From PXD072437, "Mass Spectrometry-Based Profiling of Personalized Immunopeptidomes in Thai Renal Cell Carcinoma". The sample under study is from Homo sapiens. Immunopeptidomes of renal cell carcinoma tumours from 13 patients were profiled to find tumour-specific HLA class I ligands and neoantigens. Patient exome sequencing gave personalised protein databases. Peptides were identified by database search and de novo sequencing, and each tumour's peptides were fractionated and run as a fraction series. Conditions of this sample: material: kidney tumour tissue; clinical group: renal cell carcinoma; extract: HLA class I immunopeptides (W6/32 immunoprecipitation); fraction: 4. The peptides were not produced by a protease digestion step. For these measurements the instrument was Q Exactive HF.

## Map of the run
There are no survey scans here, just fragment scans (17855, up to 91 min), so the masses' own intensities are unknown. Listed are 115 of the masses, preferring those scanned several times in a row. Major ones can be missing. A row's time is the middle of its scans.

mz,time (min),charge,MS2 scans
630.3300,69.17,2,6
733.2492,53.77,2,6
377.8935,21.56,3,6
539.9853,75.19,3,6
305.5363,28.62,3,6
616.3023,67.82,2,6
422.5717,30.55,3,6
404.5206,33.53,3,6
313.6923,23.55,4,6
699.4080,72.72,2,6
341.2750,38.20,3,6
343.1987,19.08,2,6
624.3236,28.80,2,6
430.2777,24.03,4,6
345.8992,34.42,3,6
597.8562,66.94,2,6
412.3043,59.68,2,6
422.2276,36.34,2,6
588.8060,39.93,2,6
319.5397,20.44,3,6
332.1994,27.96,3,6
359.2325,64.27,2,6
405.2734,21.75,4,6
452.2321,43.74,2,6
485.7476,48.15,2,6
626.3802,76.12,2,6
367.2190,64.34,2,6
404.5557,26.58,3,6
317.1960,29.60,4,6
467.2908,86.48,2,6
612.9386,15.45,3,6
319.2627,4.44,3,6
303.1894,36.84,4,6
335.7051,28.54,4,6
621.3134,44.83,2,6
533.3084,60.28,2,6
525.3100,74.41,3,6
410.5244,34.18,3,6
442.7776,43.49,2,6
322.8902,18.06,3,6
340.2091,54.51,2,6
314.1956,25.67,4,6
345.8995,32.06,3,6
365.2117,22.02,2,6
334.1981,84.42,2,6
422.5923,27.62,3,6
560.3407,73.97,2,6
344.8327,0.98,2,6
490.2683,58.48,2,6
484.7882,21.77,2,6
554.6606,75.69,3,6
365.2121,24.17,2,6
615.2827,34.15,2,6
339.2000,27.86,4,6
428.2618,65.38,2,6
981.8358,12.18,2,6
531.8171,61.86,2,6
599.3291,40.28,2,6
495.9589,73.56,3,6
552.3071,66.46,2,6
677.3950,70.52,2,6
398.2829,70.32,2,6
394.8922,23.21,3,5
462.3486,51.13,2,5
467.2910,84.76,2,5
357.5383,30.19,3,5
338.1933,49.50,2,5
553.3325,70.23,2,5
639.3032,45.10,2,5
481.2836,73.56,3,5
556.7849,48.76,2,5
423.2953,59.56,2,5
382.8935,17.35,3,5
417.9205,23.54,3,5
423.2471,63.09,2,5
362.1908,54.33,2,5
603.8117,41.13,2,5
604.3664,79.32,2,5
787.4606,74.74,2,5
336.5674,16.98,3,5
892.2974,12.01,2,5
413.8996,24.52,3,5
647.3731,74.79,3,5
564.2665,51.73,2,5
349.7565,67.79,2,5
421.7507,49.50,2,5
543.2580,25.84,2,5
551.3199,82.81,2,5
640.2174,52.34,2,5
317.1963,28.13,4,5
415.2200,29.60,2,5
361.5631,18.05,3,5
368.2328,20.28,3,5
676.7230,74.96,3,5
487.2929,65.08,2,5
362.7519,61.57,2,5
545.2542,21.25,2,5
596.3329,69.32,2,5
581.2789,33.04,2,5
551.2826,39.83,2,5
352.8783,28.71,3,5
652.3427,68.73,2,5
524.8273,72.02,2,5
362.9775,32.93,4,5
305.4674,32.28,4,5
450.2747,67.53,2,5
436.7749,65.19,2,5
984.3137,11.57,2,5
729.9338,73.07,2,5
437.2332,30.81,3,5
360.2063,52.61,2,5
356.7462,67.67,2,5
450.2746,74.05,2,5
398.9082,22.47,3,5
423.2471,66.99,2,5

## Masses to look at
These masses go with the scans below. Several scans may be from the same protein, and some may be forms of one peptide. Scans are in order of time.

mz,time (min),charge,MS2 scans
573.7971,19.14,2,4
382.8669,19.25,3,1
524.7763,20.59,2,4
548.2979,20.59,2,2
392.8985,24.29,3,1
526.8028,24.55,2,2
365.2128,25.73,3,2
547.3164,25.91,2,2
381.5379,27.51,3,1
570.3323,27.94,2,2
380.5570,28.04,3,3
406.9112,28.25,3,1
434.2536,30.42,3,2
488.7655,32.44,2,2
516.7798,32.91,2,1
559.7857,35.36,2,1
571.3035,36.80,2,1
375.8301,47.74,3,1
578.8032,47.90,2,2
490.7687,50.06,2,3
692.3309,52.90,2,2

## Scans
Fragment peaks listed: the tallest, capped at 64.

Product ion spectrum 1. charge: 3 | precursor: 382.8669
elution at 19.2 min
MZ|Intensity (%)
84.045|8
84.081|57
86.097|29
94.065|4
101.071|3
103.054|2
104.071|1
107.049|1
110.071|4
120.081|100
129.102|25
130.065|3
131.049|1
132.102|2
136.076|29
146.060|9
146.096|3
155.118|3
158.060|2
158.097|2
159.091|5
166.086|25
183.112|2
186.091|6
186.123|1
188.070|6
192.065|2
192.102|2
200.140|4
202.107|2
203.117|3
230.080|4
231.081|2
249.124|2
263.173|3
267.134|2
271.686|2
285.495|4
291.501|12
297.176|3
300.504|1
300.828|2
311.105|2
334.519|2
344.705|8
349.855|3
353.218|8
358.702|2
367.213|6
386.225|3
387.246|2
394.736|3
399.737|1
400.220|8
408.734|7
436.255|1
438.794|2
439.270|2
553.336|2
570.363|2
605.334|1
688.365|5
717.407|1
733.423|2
ID: KAKEIYM(+15.99)TF
Certainty: almost certain, 99%
Peak labels: 84.045 [E-18 immonium] | 84.081 [K-17 immonium] | 86.097 [L/I immonium] | 120.081 [F immonium] | 136.076 [Y immonium] | 166.086 [y1] | 183.112 [b2-17] | 200.140 [b2] | 249.124 [y2-18] | 267.134 [y2] | 311.105 [internal YM(+15.99)] | 358.702 [b6-17(2+)] | 367.213 [b6(2+)] | 439.270 [b4-18] | 553.336 [b5-17] | 570.363 [b5] | 733.423 [b6]

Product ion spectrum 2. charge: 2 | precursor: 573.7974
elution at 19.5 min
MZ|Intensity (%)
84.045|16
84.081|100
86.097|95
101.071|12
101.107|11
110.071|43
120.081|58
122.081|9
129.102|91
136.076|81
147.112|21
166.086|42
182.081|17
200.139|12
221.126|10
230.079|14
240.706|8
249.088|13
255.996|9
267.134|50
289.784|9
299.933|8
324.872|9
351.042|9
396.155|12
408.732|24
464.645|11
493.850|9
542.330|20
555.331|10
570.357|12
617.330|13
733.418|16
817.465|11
Same neutral mass as scan 1, at another charge and at about the same time. The peaks in common include scan 1's b2, b5, b6, y1 and y2.
ID: KAKEIYM(+15.99)TF
Certainty: almost certain, 99%
Peak labels: 84.045 [E-18 immonium] | 84.081 [K-17 immonium] | 86.097 [L/I immonium] | 101.107 [a1] | 120.081 [F immonium] | 136.076 [Y immonium] | 166.086 [y1] | 200.139 [b2] | 249.088 [internal M(+15.99)T] | 267.134 [y2] | 396.155 [y3-18] | 570.357 [b5] | 733.418 [b6]

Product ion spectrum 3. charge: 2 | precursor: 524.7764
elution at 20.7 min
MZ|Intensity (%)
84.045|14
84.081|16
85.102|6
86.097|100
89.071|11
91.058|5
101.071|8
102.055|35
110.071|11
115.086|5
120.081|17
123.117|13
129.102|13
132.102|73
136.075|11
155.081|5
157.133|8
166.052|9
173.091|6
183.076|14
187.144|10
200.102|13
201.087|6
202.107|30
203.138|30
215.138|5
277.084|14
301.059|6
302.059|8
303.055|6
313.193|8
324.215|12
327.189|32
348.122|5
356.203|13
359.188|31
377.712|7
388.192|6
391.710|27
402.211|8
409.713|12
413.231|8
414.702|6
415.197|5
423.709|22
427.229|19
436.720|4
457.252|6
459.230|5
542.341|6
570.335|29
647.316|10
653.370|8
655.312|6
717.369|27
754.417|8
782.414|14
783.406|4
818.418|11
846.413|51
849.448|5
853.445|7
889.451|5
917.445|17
ID: AQRTLM(+15.99)EAL
Certainty: almost certain, 99%
Peak labels: 84.045 [E-18 immonium] | 86.097 [L/I immonium] | 101.071 [Q immonium] | 102.055 [E immonium] | 132.102 [y1] | 173.091 [internal EA-28] | 183.076 [b2-17] | 187.144 [internal TL-28] | 200.102 [b2] | 201.087 [internal EA] | 203.138 [y2] | 215.138 [internal TL] | 277.084 [internal M(+15.99)E] | 348.122 [internal M(+15.99)EA] | 356.203 [b3] | 359.188 [b6(2+)] | 414.702 [b7-18(2+)] | 415.197 [b7-17(2+)] | 423.709 [b7(2+)] | 457.252 [b4] | 459.230 [b8(2+)] | 542.341 [a5] | 570.335 [b5] | 653.370 [b6-64] | 717.369 [b6] | 782.414 [b7-64] | 783.406 [b7-64 isotope] | 818.418 [a7] | 846.413 [b7] | 849.448 [y7] | 853.445 [b8-64] | 889.451 [a8] | 917.445 [b8]

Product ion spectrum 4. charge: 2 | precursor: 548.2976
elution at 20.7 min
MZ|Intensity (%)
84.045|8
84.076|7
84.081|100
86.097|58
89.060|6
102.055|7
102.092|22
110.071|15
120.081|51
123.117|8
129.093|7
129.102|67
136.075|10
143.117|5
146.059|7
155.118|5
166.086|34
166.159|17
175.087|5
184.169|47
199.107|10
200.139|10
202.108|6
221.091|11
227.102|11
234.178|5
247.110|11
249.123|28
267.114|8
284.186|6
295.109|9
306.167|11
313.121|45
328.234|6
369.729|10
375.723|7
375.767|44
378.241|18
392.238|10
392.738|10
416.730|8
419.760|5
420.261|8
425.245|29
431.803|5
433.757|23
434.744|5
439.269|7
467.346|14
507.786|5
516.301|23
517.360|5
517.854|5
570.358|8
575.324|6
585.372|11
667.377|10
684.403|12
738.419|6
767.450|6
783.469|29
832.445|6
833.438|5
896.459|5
ID: KAKELNVM(+15.99)F
Certainty: almost certain, 99%
Peak labels: 84.045 [E-18 immonium] | 84.081 [K-17 immonium] | 86.097 [L/I immonium] | 102.055 [E immonium] | 120.081 [F immonium] | 166.086 [y1] | 200.139 [b2] | 249.123 [y2-64] | 295.109 [y2-18] | 313.121 [y2] | 328.234 [b3] | 392.238 [b7(2+)] | 439.269 [b4-18] | 516.301 [precursor-64(2+)] | 570.358 [b5] | 575.324 [y5-64] | 667.377 [b6-17] | 684.403 [b6] | 783.469 [b7] | 832.445 [y7-64] | 833.438 [y7-64 isotope] | 896.459 [y7]

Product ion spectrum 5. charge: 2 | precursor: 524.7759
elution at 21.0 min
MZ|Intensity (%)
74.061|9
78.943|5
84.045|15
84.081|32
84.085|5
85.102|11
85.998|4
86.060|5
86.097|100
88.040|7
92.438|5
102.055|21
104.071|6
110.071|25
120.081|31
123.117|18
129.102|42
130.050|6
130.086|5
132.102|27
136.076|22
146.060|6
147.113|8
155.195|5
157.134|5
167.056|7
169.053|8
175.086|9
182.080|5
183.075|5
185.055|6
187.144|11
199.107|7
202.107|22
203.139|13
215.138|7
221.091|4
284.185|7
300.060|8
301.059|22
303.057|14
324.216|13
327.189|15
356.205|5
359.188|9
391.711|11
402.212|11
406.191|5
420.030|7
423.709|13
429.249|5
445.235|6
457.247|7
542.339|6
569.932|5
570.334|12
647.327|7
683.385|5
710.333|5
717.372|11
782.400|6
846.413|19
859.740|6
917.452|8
The same precursor as scan 3 and at about the same time. Shared peaks include that scan's b5, b6, b6(2+), b7, b7(2+), b8, y1 and y2.
ID: AQRTLM(+15.99)EAL
Certainty: almost certain, 98%
Peak labels: 74.061 [T immonium] | 84.045 [E-18 immonium] | 86.097 [L/I immonium] | 102.055 [E immonium] | 132.102 [y1] | 183.075 [b2-17] | 203.139 [y2] | 356.205 [b3] | 359.188 [b6(2+)] | 423.709 [b7(2+)] | 429.249 [a4] | 457.247 [b4] | 542.339 [a5] | 570.334 [b5] | 717.372 [b6] | 846.413 [b7] | 917.452 [b8]

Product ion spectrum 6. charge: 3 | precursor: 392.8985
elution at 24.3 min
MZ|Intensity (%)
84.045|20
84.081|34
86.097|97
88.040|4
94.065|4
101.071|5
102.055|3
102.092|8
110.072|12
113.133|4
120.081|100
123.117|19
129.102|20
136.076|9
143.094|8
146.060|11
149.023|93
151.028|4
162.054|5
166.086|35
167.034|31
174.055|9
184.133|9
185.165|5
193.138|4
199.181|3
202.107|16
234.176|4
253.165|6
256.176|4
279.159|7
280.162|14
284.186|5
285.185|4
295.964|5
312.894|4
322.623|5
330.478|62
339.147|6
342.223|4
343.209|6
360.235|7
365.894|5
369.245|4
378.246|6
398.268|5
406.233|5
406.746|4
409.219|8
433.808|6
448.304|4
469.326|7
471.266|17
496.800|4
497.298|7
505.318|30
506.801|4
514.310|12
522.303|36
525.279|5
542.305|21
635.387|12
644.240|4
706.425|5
ID: RVSQALIRSF
Certainty: almost certain, 99%
Peak labels: 84.045 [Q-17 immonium] | 86.097 [L/I immonium] | 101.071 [Q immonium] | 120.081 [b2-17(2+)] | 166.086 [y1] | 256.176 [b2] | 343.209 [b3] | 409.219 [y3] | 471.266 [b4] | 497.298 [b9-18(2+)] | 514.310 [a5] | 522.303 [y4] | 525.279 [b5-17] | 542.305 [b5] | 635.387 [y5] | 706.425 [y6]

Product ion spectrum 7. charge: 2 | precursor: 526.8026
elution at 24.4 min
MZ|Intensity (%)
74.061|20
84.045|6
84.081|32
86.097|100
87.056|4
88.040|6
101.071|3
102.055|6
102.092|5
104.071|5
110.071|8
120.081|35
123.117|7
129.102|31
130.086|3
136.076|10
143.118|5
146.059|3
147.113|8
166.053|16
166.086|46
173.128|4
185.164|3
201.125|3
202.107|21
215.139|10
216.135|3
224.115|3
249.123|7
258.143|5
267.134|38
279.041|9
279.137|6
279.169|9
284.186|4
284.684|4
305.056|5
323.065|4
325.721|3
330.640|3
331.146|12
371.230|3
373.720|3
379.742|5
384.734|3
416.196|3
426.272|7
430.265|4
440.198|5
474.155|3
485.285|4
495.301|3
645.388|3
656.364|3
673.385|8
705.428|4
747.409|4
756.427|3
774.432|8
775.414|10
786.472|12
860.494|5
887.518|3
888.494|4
ID: KSKSIEITF
Certainty: more likely than not, 80%
Next best: KEVKTSLTF (less likely, 20%)
Another sequence also explains some of the peaks.
Peak labels, assuming the first: 74.061 [T immonium] | 84.045 [E-18 immonium] | 84.081 [K-17 immonium] | 86.097 [L/I immonium] | 102.055 [E immonium] | 120.081 [F immonium] | 166.086 [y1] | 173.128 [internal SI-28] | 201.125 [internal SI] | 215.139 [internal IT] | 216.135 [b2] | 249.123 [y2-18] | 267.134 [y2] | 384.734 [b7-18(2+)] | 645.388 [a6] | 656.364 [b6-17] | 673.385 [b6] | 786.472 [b7] | 887.518 [b8]

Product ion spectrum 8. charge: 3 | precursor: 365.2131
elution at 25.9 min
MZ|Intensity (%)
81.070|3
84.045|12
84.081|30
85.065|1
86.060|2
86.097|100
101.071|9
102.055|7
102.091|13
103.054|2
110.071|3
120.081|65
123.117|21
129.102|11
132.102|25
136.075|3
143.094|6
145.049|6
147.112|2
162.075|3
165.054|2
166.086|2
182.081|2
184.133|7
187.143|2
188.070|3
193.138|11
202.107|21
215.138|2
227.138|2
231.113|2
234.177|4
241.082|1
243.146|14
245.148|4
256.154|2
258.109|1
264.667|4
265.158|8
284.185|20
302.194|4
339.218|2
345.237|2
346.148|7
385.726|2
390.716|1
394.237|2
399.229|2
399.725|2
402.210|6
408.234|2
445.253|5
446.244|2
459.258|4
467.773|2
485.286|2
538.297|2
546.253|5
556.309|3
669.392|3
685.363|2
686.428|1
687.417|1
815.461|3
ID: KSKTLQEFL
Certainty: highly likely, 90%
Peak labels: 84.045 [E-18 immonium] | 84.081 [K-17 immonium] | 86.097 [L/I immonium] | 101.071 [Q immonium] | 102.055 [E immonium] | 120.081 [F immonium] | 132.102 [y1] | 187.143 [internal TL-28] | 215.138 [internal TL] | 258.109 [internal QE] | 399.229 [b7-18(2+)] | 399.725 [b7-17(2+)] | 408.234 [b7(2+)] | 669.392 [b6-17] | 686.428 [b6] | 815.461 [b7]

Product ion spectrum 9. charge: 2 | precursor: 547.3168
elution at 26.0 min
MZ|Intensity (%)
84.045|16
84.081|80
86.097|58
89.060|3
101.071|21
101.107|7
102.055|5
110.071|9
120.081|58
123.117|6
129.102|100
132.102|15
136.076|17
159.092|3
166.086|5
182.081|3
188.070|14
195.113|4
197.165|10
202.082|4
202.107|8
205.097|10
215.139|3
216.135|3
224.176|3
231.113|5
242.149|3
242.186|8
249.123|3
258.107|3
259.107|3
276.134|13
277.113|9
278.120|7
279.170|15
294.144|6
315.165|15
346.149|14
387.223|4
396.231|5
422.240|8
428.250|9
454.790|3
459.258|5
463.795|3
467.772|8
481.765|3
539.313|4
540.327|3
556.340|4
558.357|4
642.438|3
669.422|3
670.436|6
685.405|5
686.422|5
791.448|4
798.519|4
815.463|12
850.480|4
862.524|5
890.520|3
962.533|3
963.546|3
The same neutral mass as scan 8, in a different charge state and at about the same time. Recurring here: scan 8's b6, b7 and y1.
ID: KSKTLQEFL
Certainty: almost certain, 99%
Peak labels: 84.045 [E-18 immonium] | 84.081 [K-17 immonium] | 86.097 [L/I immonium] | 101.071 [Q immonium] | 101.107 [a1] | 102.055 [E immonium] | 120.081 [F immonium] | 132.102 [y1] | 216.135 [b2] | 279.170 [y2] | 428.250 [b4-17] | 481.765 [b8(2+)] | 558.357 [b5] | 686.422 [b6] | 815.463 [b7] | 962.533 [b8] | 963.546 [b8 isotope]

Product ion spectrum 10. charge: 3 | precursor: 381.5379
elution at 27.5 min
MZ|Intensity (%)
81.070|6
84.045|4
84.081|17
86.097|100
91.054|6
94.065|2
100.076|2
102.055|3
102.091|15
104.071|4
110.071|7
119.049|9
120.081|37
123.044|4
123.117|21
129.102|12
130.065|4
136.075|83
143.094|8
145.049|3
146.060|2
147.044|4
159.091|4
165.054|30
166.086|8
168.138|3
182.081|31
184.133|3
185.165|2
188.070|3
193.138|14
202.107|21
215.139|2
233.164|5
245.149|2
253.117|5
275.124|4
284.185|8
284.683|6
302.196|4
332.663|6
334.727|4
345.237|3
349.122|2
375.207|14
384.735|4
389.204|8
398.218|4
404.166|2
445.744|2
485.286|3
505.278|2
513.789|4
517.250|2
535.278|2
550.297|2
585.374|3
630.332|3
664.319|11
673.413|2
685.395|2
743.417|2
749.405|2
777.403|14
ID: FIHHELLAY
Certainty: almost certain, 99%
Peak labels: 84.045 [E-18 immonium] | 86.097 [L/I immonium] | 102.055 [E immonium] | 110.071 [H immonium] | 120.081 [F immonium] | 136.075 [Y immonium] | 182.081 [y1] | 233.164 [a2] | 253.117 [y2] | 275.124 [internal HH] | 332.663 [b5(2+)] | 389.204 [b6(2+)] | 398.218 [b3] | 404.166 [internal HHE] | 445.744 [b7(2+)] | 517.250 [internal IHHE] | 535.278 [b4] | 664.319 [b5] | 749.405 [a6] | 777.403 [b6]

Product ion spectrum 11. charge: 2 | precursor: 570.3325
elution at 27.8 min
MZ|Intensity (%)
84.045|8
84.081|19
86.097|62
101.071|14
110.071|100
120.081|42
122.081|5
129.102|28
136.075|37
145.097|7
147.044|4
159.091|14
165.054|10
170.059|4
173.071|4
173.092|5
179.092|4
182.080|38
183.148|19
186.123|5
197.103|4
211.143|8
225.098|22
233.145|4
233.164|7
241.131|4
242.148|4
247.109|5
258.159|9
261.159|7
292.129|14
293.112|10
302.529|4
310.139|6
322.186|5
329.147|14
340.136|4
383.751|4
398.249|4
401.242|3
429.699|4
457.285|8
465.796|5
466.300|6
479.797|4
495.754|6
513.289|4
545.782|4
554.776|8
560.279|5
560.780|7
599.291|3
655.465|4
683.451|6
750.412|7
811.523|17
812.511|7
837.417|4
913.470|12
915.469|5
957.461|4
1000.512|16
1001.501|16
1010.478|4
ID: ATKRLLQFY
Certainty: almost certain, 99%
Peak labels: 84.045 [Q-17 immonium] | 84.081 [K-17 immonium] | 86.097 [L/I immonium] | 101.071 [Q immonium] | 120.081 [F immonium] | 136.075 [Y immonium] | 145.097 [a2] | 173.092 [b2] | 182.080 [y1] | 329.147 [y2] | 457.285 [b4] | 479.797 [b8(2+)] | 655.465 [a6] | 683.451 [b6] | 811.523 [b7]

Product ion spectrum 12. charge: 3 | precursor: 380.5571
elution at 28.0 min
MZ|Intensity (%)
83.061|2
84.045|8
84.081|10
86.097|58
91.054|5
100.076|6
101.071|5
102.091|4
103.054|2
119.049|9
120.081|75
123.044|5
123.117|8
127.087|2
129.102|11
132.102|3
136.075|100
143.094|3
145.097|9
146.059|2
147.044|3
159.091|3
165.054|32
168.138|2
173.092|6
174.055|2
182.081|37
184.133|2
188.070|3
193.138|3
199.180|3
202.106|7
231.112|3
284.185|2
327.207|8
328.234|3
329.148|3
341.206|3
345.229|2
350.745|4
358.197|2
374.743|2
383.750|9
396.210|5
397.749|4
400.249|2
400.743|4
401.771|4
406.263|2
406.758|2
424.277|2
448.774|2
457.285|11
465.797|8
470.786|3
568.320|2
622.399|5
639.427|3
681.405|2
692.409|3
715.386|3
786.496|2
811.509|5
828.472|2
Same neutral mass as scan 11, at another charge and at about the same time. Recurring here: scan 11's b2, b4, b7, y1 and y2.
ID: ATKRLLQFY
Certainty: highly likely, 95%
Peak labels: 84.045 [Q-17 immonium] | 84.081 [K-17 immonium] | 86.097 [L/I immonium] | 101.071 [Q immonium] | 120.081 [F immonium] | 136.075 [Y immonium] | 145.097 [a2] | 173.092 [b2] | 182.081 [y1] | 329.148 [y2] | 397.749 [b7-17(2+)] | 406.263 [b7(2+)] | 457.285 [b4] | 470.786 [b8-18(2+)] | 811.509 [b7]

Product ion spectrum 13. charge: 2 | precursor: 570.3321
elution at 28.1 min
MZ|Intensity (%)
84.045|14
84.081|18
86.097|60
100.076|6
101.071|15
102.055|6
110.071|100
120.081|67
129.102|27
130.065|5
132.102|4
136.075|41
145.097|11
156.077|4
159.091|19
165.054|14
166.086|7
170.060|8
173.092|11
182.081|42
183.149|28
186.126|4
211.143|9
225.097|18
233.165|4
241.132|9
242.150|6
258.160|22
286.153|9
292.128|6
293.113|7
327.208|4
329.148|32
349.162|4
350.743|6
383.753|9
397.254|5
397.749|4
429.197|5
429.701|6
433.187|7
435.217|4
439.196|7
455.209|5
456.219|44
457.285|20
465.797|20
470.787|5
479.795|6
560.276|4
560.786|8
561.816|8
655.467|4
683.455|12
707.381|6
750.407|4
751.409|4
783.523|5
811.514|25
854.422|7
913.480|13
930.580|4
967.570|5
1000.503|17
Same neutral mass as scan 12, in a different charge state and at about the same time. Shared peaks include scan 12's b2, b4, b7, y1 and y2.
ID: ATKRLLQFY
Certainty: almost certain, 99%
Peak labels: 84.045 [Q-17 immonium] | 84.081 [K-17 immonium] | 86.097 [L/I immonium] | 101.071 [Q immonium] | 120.081 [F immonium] | 136.075 [Y immonium] | 145.097 [a2] | 173.092 [b2] | 182.081 [y1] | 329.148 [y2] | 397.254 [b7-18(2+)] | 397.749 [b7-17(2+)] | 439.196 [y3-18] | 457.285 [b4] | 470.787 [b8-18(2+)] | 479.795 [b8(2+)] | 561.816 [precursor-17(2+)] | 655.467 [a6] | 683.455 [b6] | 783.523 [a7] | 811.514 [b7] | 967.570 [y7]

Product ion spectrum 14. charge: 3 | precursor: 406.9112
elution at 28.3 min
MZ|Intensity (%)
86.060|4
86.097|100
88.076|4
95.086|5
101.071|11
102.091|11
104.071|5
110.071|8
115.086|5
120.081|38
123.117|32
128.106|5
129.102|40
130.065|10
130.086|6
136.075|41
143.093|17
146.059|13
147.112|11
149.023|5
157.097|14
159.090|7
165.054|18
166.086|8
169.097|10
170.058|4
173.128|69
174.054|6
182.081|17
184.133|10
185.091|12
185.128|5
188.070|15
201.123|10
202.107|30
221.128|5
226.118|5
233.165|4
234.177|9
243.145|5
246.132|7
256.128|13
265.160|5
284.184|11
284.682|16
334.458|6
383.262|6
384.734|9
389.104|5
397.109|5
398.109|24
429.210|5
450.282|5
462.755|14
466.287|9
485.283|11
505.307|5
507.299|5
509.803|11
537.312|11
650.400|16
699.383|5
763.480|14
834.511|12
ID: TVSPALISRFK
Certainty: almost certain, 99%
Peak labels: 86.097 [L/I immonium] | 120.081 [F immonium] | 129.102 [y1-18] | 130.086 [y1-17] | 147.112 [y1] | 173.128 [a2] | 201.123 [b2] | 256.128 [internal SPA] | 450.282 [y3] | 466.287 [y8(2+)] | 509.803 [y9(2+)] | 537.312 [y4] | 650.400 [y5] | 763.480 [y6] | 834.511 [y7]

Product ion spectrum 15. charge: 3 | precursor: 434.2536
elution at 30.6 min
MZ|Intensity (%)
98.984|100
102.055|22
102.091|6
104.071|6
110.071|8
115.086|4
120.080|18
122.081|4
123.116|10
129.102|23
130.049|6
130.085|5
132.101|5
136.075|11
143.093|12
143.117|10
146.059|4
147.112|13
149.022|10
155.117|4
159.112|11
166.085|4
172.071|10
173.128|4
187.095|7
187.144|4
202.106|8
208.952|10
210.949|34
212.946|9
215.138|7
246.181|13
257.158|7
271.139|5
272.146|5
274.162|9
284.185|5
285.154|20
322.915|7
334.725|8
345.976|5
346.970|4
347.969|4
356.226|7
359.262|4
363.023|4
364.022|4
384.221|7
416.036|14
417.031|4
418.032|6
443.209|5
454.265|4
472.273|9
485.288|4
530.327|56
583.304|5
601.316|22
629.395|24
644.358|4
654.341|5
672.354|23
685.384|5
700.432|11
ID: KTLEEAVGNIVK
Certainty: almost certain, 99%
Peak labels: 102.055 [E immonium] | 129.102 [y1-18] | 130.085 [y1-17] | 147.112 [y1] | 246.181 [y2] | 271.139 [internal VGN] | 285.154 [internal GNI] | 359.262 [y3] | 384.221 [internal VGNI] | 443.209 [internal LEEA] | 454.265 [b4-18] | 472.273 [b4] | 530.327 [y5] | 583.304 [b5-18] | 601.316 [b5] | 629.395 [y6] | 644.358 [a6] | 654.341 [b6-18] | 672.354 [b6] | 700.432 [y7]

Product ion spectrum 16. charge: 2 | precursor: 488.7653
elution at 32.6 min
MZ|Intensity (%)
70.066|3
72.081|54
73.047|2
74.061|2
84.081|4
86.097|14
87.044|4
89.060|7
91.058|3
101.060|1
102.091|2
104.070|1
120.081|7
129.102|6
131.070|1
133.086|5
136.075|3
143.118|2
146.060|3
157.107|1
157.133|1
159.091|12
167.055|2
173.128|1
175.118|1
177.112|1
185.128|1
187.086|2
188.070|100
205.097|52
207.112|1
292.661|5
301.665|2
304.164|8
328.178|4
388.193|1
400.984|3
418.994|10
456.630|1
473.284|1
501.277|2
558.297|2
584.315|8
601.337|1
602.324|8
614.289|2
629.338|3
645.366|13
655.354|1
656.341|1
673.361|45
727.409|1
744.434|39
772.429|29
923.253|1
ID: RSSGLTAVW
Certainty: almost certain, 99%
Peak labels: 72.081 [V immonium] | 74.061 [T immonium] | 86.097 [L/I immonium] | 159.091 [W immonium] | 187.086 [y1-18] | 205.097 [y1] | 292.661 [b6-18(2+)] | 301.665 [b6(2+)] | 304.164 [y2] | 328.178 [b7-18(2+)] | 388.193 [b4] | 473.284 [a5] | 501.277 [b5] | 584.315 [b6-18] | 602.324 [b6] | 645.366 [a7] | 655.354 [b7-18] | 673.361 [b7] | 744.434 [a8] | 772.429 [b8]

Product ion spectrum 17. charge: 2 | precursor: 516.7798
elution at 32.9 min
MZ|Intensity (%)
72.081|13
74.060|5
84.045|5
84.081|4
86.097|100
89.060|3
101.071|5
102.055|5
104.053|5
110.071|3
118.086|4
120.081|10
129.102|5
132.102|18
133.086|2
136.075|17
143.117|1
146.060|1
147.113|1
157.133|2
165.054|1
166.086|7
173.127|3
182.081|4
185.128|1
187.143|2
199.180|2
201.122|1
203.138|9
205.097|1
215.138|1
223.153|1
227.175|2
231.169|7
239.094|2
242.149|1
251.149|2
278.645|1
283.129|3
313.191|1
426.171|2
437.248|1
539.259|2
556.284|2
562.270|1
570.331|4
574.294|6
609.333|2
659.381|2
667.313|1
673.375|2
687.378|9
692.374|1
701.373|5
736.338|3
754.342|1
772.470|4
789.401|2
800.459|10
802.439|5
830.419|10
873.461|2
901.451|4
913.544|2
ID: TGLRAAMEAL
Certainty: about even, 55%
Next best: AQRTLMEAL (less likely, 20%); anything else (less likely, 25%)
Another sequence also explains some of the peaks.
Peak labels, assuming the first: 74.060 [a1] | 84.045 [E-18 immonium] | 86.097 [L/I immonium] | 102.055 [E immonium] | 104.053 [M immonium] | 132.102 [y1] | 185.128 [y2-18] | 203.138 [y2] | 570.331 [b6] | 673.375 [a7] | 701.373 [b7] | 830.419 [b8] | 873.461 [a9] | 901.451 [b9]

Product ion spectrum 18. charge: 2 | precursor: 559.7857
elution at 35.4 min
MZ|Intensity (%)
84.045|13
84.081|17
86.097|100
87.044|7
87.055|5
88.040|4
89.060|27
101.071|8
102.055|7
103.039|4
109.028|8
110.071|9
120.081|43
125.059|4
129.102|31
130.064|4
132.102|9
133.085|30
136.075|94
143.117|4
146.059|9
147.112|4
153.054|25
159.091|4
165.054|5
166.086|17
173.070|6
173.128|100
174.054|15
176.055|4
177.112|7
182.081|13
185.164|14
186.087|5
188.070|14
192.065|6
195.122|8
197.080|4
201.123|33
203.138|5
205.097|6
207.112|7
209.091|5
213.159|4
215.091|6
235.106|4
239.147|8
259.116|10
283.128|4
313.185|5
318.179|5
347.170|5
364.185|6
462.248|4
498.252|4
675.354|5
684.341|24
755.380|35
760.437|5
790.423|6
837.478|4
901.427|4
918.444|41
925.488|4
ID: SLYAARQYF
Certainty: almost certain, 99%
Peak labels: 84.045 [Q-17 immonium] | 86.097 [L/I immonium] | 101.071 [Q immonium] | 120.081 [F immonium] | 136.075 [Y immonium] | 166.086 [y1] | 173.128 [a2] | 201.123 [b2] | 207.112 [internal YA-28] | 235.106 [internal YA] | 364.185 [b3] | 462.248 [internal YAAR] | 684.341 [y5] | 755.380 [y6] | 790.423 [b7] | 918.444 [y7]

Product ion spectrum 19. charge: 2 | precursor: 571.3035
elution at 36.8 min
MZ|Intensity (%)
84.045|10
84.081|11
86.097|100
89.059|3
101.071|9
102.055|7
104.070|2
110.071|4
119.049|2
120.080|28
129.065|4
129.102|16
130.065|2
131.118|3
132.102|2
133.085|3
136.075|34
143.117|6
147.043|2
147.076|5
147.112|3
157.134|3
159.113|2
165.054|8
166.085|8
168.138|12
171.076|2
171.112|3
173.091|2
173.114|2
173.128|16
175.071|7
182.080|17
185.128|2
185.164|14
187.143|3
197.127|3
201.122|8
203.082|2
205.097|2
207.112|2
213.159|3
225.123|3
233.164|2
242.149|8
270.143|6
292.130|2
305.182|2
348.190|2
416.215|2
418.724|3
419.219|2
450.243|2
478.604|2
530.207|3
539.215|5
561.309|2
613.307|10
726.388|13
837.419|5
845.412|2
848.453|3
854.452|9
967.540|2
ID: SSLQLYRQF
Certainty: almost certain, 99%
Peak labels: 84.045 [Q-17 immonium] | 86.097 [L/I immonium] | 101.071 [Q immonium] | 120.080 [F immonium] | 136.075 [Y immonium] | 147.076 [a2] | 166.085 [y1] | 173.128 [internal SL-28] | 175.071 [b2] | 201.122 [internal SL] | 242.149 [internal LQ] | 270.143 [b3-18] | 416.215 [b4] | 419.219 [y6-17(2+)] | 450.243 [y3] | 561.309 [internal QLYR] | 613.307 [y4] | 726.388 [y5] | 837.419 [y6-17] | 848.453 [b7] | 854.452 [y6] | 967.540 [y7]

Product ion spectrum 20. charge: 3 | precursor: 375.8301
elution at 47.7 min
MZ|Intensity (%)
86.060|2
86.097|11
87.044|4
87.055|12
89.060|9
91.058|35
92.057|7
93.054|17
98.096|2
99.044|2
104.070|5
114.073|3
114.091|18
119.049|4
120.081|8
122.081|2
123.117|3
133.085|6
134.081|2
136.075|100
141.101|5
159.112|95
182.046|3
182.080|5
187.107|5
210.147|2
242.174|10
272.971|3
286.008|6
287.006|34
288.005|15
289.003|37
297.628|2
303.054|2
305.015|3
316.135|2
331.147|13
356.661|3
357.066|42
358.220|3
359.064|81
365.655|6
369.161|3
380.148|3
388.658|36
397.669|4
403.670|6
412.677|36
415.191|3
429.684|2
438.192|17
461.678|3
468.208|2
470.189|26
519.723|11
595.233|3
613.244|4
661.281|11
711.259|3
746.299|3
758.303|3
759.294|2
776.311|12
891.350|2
ID: SVDLMDDYPA
Certainty: highly likely, 90%
Peak labels: 86.097 [L/I immonium] | 136.075 [Y immonium] | 159.112 [a2] | 187.107 [b2] | 661.281 [b6] | 711.259 [y6] | 758.303 [b7-18] | 759.294 [b7-18 isotope] | 776.311 [b7]

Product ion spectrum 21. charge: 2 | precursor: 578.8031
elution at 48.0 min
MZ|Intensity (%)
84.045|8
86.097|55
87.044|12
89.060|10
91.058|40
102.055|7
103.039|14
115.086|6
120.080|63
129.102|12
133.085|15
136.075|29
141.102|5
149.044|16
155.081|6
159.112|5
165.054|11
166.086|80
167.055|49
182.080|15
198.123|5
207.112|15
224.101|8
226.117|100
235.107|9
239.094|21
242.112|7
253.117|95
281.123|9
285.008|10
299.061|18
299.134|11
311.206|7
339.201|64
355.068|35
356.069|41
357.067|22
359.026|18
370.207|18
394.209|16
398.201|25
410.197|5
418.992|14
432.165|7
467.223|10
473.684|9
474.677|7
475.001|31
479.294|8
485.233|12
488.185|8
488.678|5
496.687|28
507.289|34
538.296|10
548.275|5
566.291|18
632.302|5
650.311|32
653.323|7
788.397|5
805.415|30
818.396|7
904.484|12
ID: PQIPAPGSGVSF
Certainty: almost certain, 99%
Peak labels: 84.045 [Q-17 immonium] | 86.097 [L/I immonium] | 120.080 [F immonium] | 155.081 [internal PG] | 166.086 [y1] | 198.123 [a2] | 224.101 [internal PGS-18] | 226.117 [b2] | 235.107 [y2-18] | 242.112 [internal PGS] | 253.117 [y2] | 299.134 [internal PGSG] | 311.206 [a3] | 339.201 [b3] | 398.201 [internal PGSGV] | 410.197 [internal PAPGS] | 467.223 [internal PAPGSG] | 479.294 [a5] | 485.233 [internal PGSGVS] | 507.289 [b5] | 632.302 [y7-18] | 650.311 [y7] | 788.397 [b9-17] | 805.415 [b9] | 818.396 [y9] | 904.484 [b10]

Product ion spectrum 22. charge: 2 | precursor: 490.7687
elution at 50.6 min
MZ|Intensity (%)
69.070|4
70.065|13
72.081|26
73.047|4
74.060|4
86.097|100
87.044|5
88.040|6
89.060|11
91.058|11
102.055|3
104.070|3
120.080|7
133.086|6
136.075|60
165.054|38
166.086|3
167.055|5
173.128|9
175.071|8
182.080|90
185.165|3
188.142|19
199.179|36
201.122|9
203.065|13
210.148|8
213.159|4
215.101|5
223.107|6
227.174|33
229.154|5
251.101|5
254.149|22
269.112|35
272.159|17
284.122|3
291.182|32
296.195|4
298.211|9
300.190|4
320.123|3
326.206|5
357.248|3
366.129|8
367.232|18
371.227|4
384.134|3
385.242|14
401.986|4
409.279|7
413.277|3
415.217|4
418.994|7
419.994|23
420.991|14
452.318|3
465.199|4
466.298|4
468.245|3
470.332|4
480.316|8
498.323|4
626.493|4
ID: ILASIVDSY
Certainty: almost certain, 99%
Peak labels: 72.081 [V immonium] | 86.097 [L/I immonium] | 88.040 [D immonium] | 136.075 [Y immonium] | 173.128 [internal SI-28] | 175.071 [internal DS-28] | 182.080 [y1] | 185.165 [internal IV-28] | 199.179 [a2] | 201.122 [internal SI] | 203.065 [internal DS] | 213.159 [internal IV] | 215.101 [internal VD] | 227.174 [b2] | 251.101 [y2-18] | 254.149 [internal LAS-18] | 269.112 [y2] | 272.159 [internal LAS] | 298.211 [b3] | 300.190 [internal SIV] | 357.248 [a4] | 366.129 [y3-18] | 367.232 [b4-18] | 371.227 [internal ASIV] | 384.134 [y3] | 385.242 [b4] | 415.217 [internal SIVD] | 465.199 [y4-18] | 470.332 [a5] | 480.316 [b5-18] | 498.323 [b5]

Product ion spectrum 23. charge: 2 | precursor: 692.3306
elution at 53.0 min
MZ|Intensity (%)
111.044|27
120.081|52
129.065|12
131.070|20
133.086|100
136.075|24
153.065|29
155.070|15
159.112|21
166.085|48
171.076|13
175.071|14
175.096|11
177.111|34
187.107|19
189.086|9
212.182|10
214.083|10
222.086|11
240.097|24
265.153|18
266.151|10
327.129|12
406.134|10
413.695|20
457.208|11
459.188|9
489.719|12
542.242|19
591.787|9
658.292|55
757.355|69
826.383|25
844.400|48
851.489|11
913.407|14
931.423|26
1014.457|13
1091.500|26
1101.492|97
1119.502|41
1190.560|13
ID: (-17.03)-QQRFDVSSTSVF
Certainty: almost certain, 99%
Peak labels: 120.081 [F immonium] | 159.112 [internal VS-28] | 166.085 [y1] | 171.076 [internal ST-18] | 175.071 [internal SS] | 187.107 [internal VS] | 189.086 [internal ST] | 222.086 [b2-18] | 240.097 [b2] | 265.153 [y2] | 413.695 [b7-18(2+)] | 457.208 [b8-18(2+)] | 658.292 [b5] | 757.355 [b6] | 826.383 [b7-18] | 913.407 [b8-18] | 931.423 [b8] | 1014.457 [b9-18] | 1091.500 [a10] | 1101.492 [b10-18] | 1119.502 [b10]

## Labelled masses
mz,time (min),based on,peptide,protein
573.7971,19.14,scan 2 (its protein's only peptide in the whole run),KAKEIYM(+15.99)TF,RGS10 (rests on one peptide)
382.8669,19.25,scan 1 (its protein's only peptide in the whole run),KAKEIYM(+15.99)TF,RGS10 (rests on one peptide)
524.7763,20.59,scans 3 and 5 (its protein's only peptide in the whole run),AQRTLM(+15.99)EAL,ECPAS (rests on one peptide)
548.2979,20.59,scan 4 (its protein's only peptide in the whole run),KAKELNVM(+15.99)F,RAB6A (rests on one peptide)
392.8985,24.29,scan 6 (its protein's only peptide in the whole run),RVSQALIRSF,COX7A1 (rests on one peptide)
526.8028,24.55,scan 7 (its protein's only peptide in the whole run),KSKSIEITF (uncertain),"FAM135A, if the peptide is right (rests on one peptide)"
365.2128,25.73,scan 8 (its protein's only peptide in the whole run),KSKTLQEFL,SAMSN1 (rests on one peptide)
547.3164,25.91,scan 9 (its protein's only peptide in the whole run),KSKTLQEFL,SAMSN1 (rests on one peptide)
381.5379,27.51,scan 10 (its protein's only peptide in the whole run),FIHHELLAY,DNM2 (rests on one peptide)
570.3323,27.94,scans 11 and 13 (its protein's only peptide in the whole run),ATKRLLQFY,MYO1C (rests on one peptide)
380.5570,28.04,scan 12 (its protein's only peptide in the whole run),ATKRLLQFY,MYO1C (rests on one peptide)
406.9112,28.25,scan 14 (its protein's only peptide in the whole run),TVSPALISRFK,CAND1 (rests on one peptide)
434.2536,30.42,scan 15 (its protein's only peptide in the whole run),KTLEEAVGNIVK,COPG1 (rests on one peptide)
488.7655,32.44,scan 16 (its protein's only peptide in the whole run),RSSGLTAVW,COPA (rests on one peptide)
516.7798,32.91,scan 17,TGLRAAMEAL (uncertain),-
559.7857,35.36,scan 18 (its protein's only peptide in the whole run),SLYAARQYF,SAMHD1 (rests on one peptide)
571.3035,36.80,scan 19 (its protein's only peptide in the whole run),SSLQLYRQF,CEP68 (rests on one peptide)
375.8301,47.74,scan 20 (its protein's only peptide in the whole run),SVDLMDDYPA,NUP133 (rests on one peptide)
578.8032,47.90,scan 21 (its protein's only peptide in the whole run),PQIPAPGSGVSF,PRKD2 (rests on one peptide)
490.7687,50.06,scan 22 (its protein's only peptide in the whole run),ILASIVDSY,EIF3F (rests on one peptide)
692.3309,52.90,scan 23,(-17.03)-QQRFDVSSTSVF,NIBAN2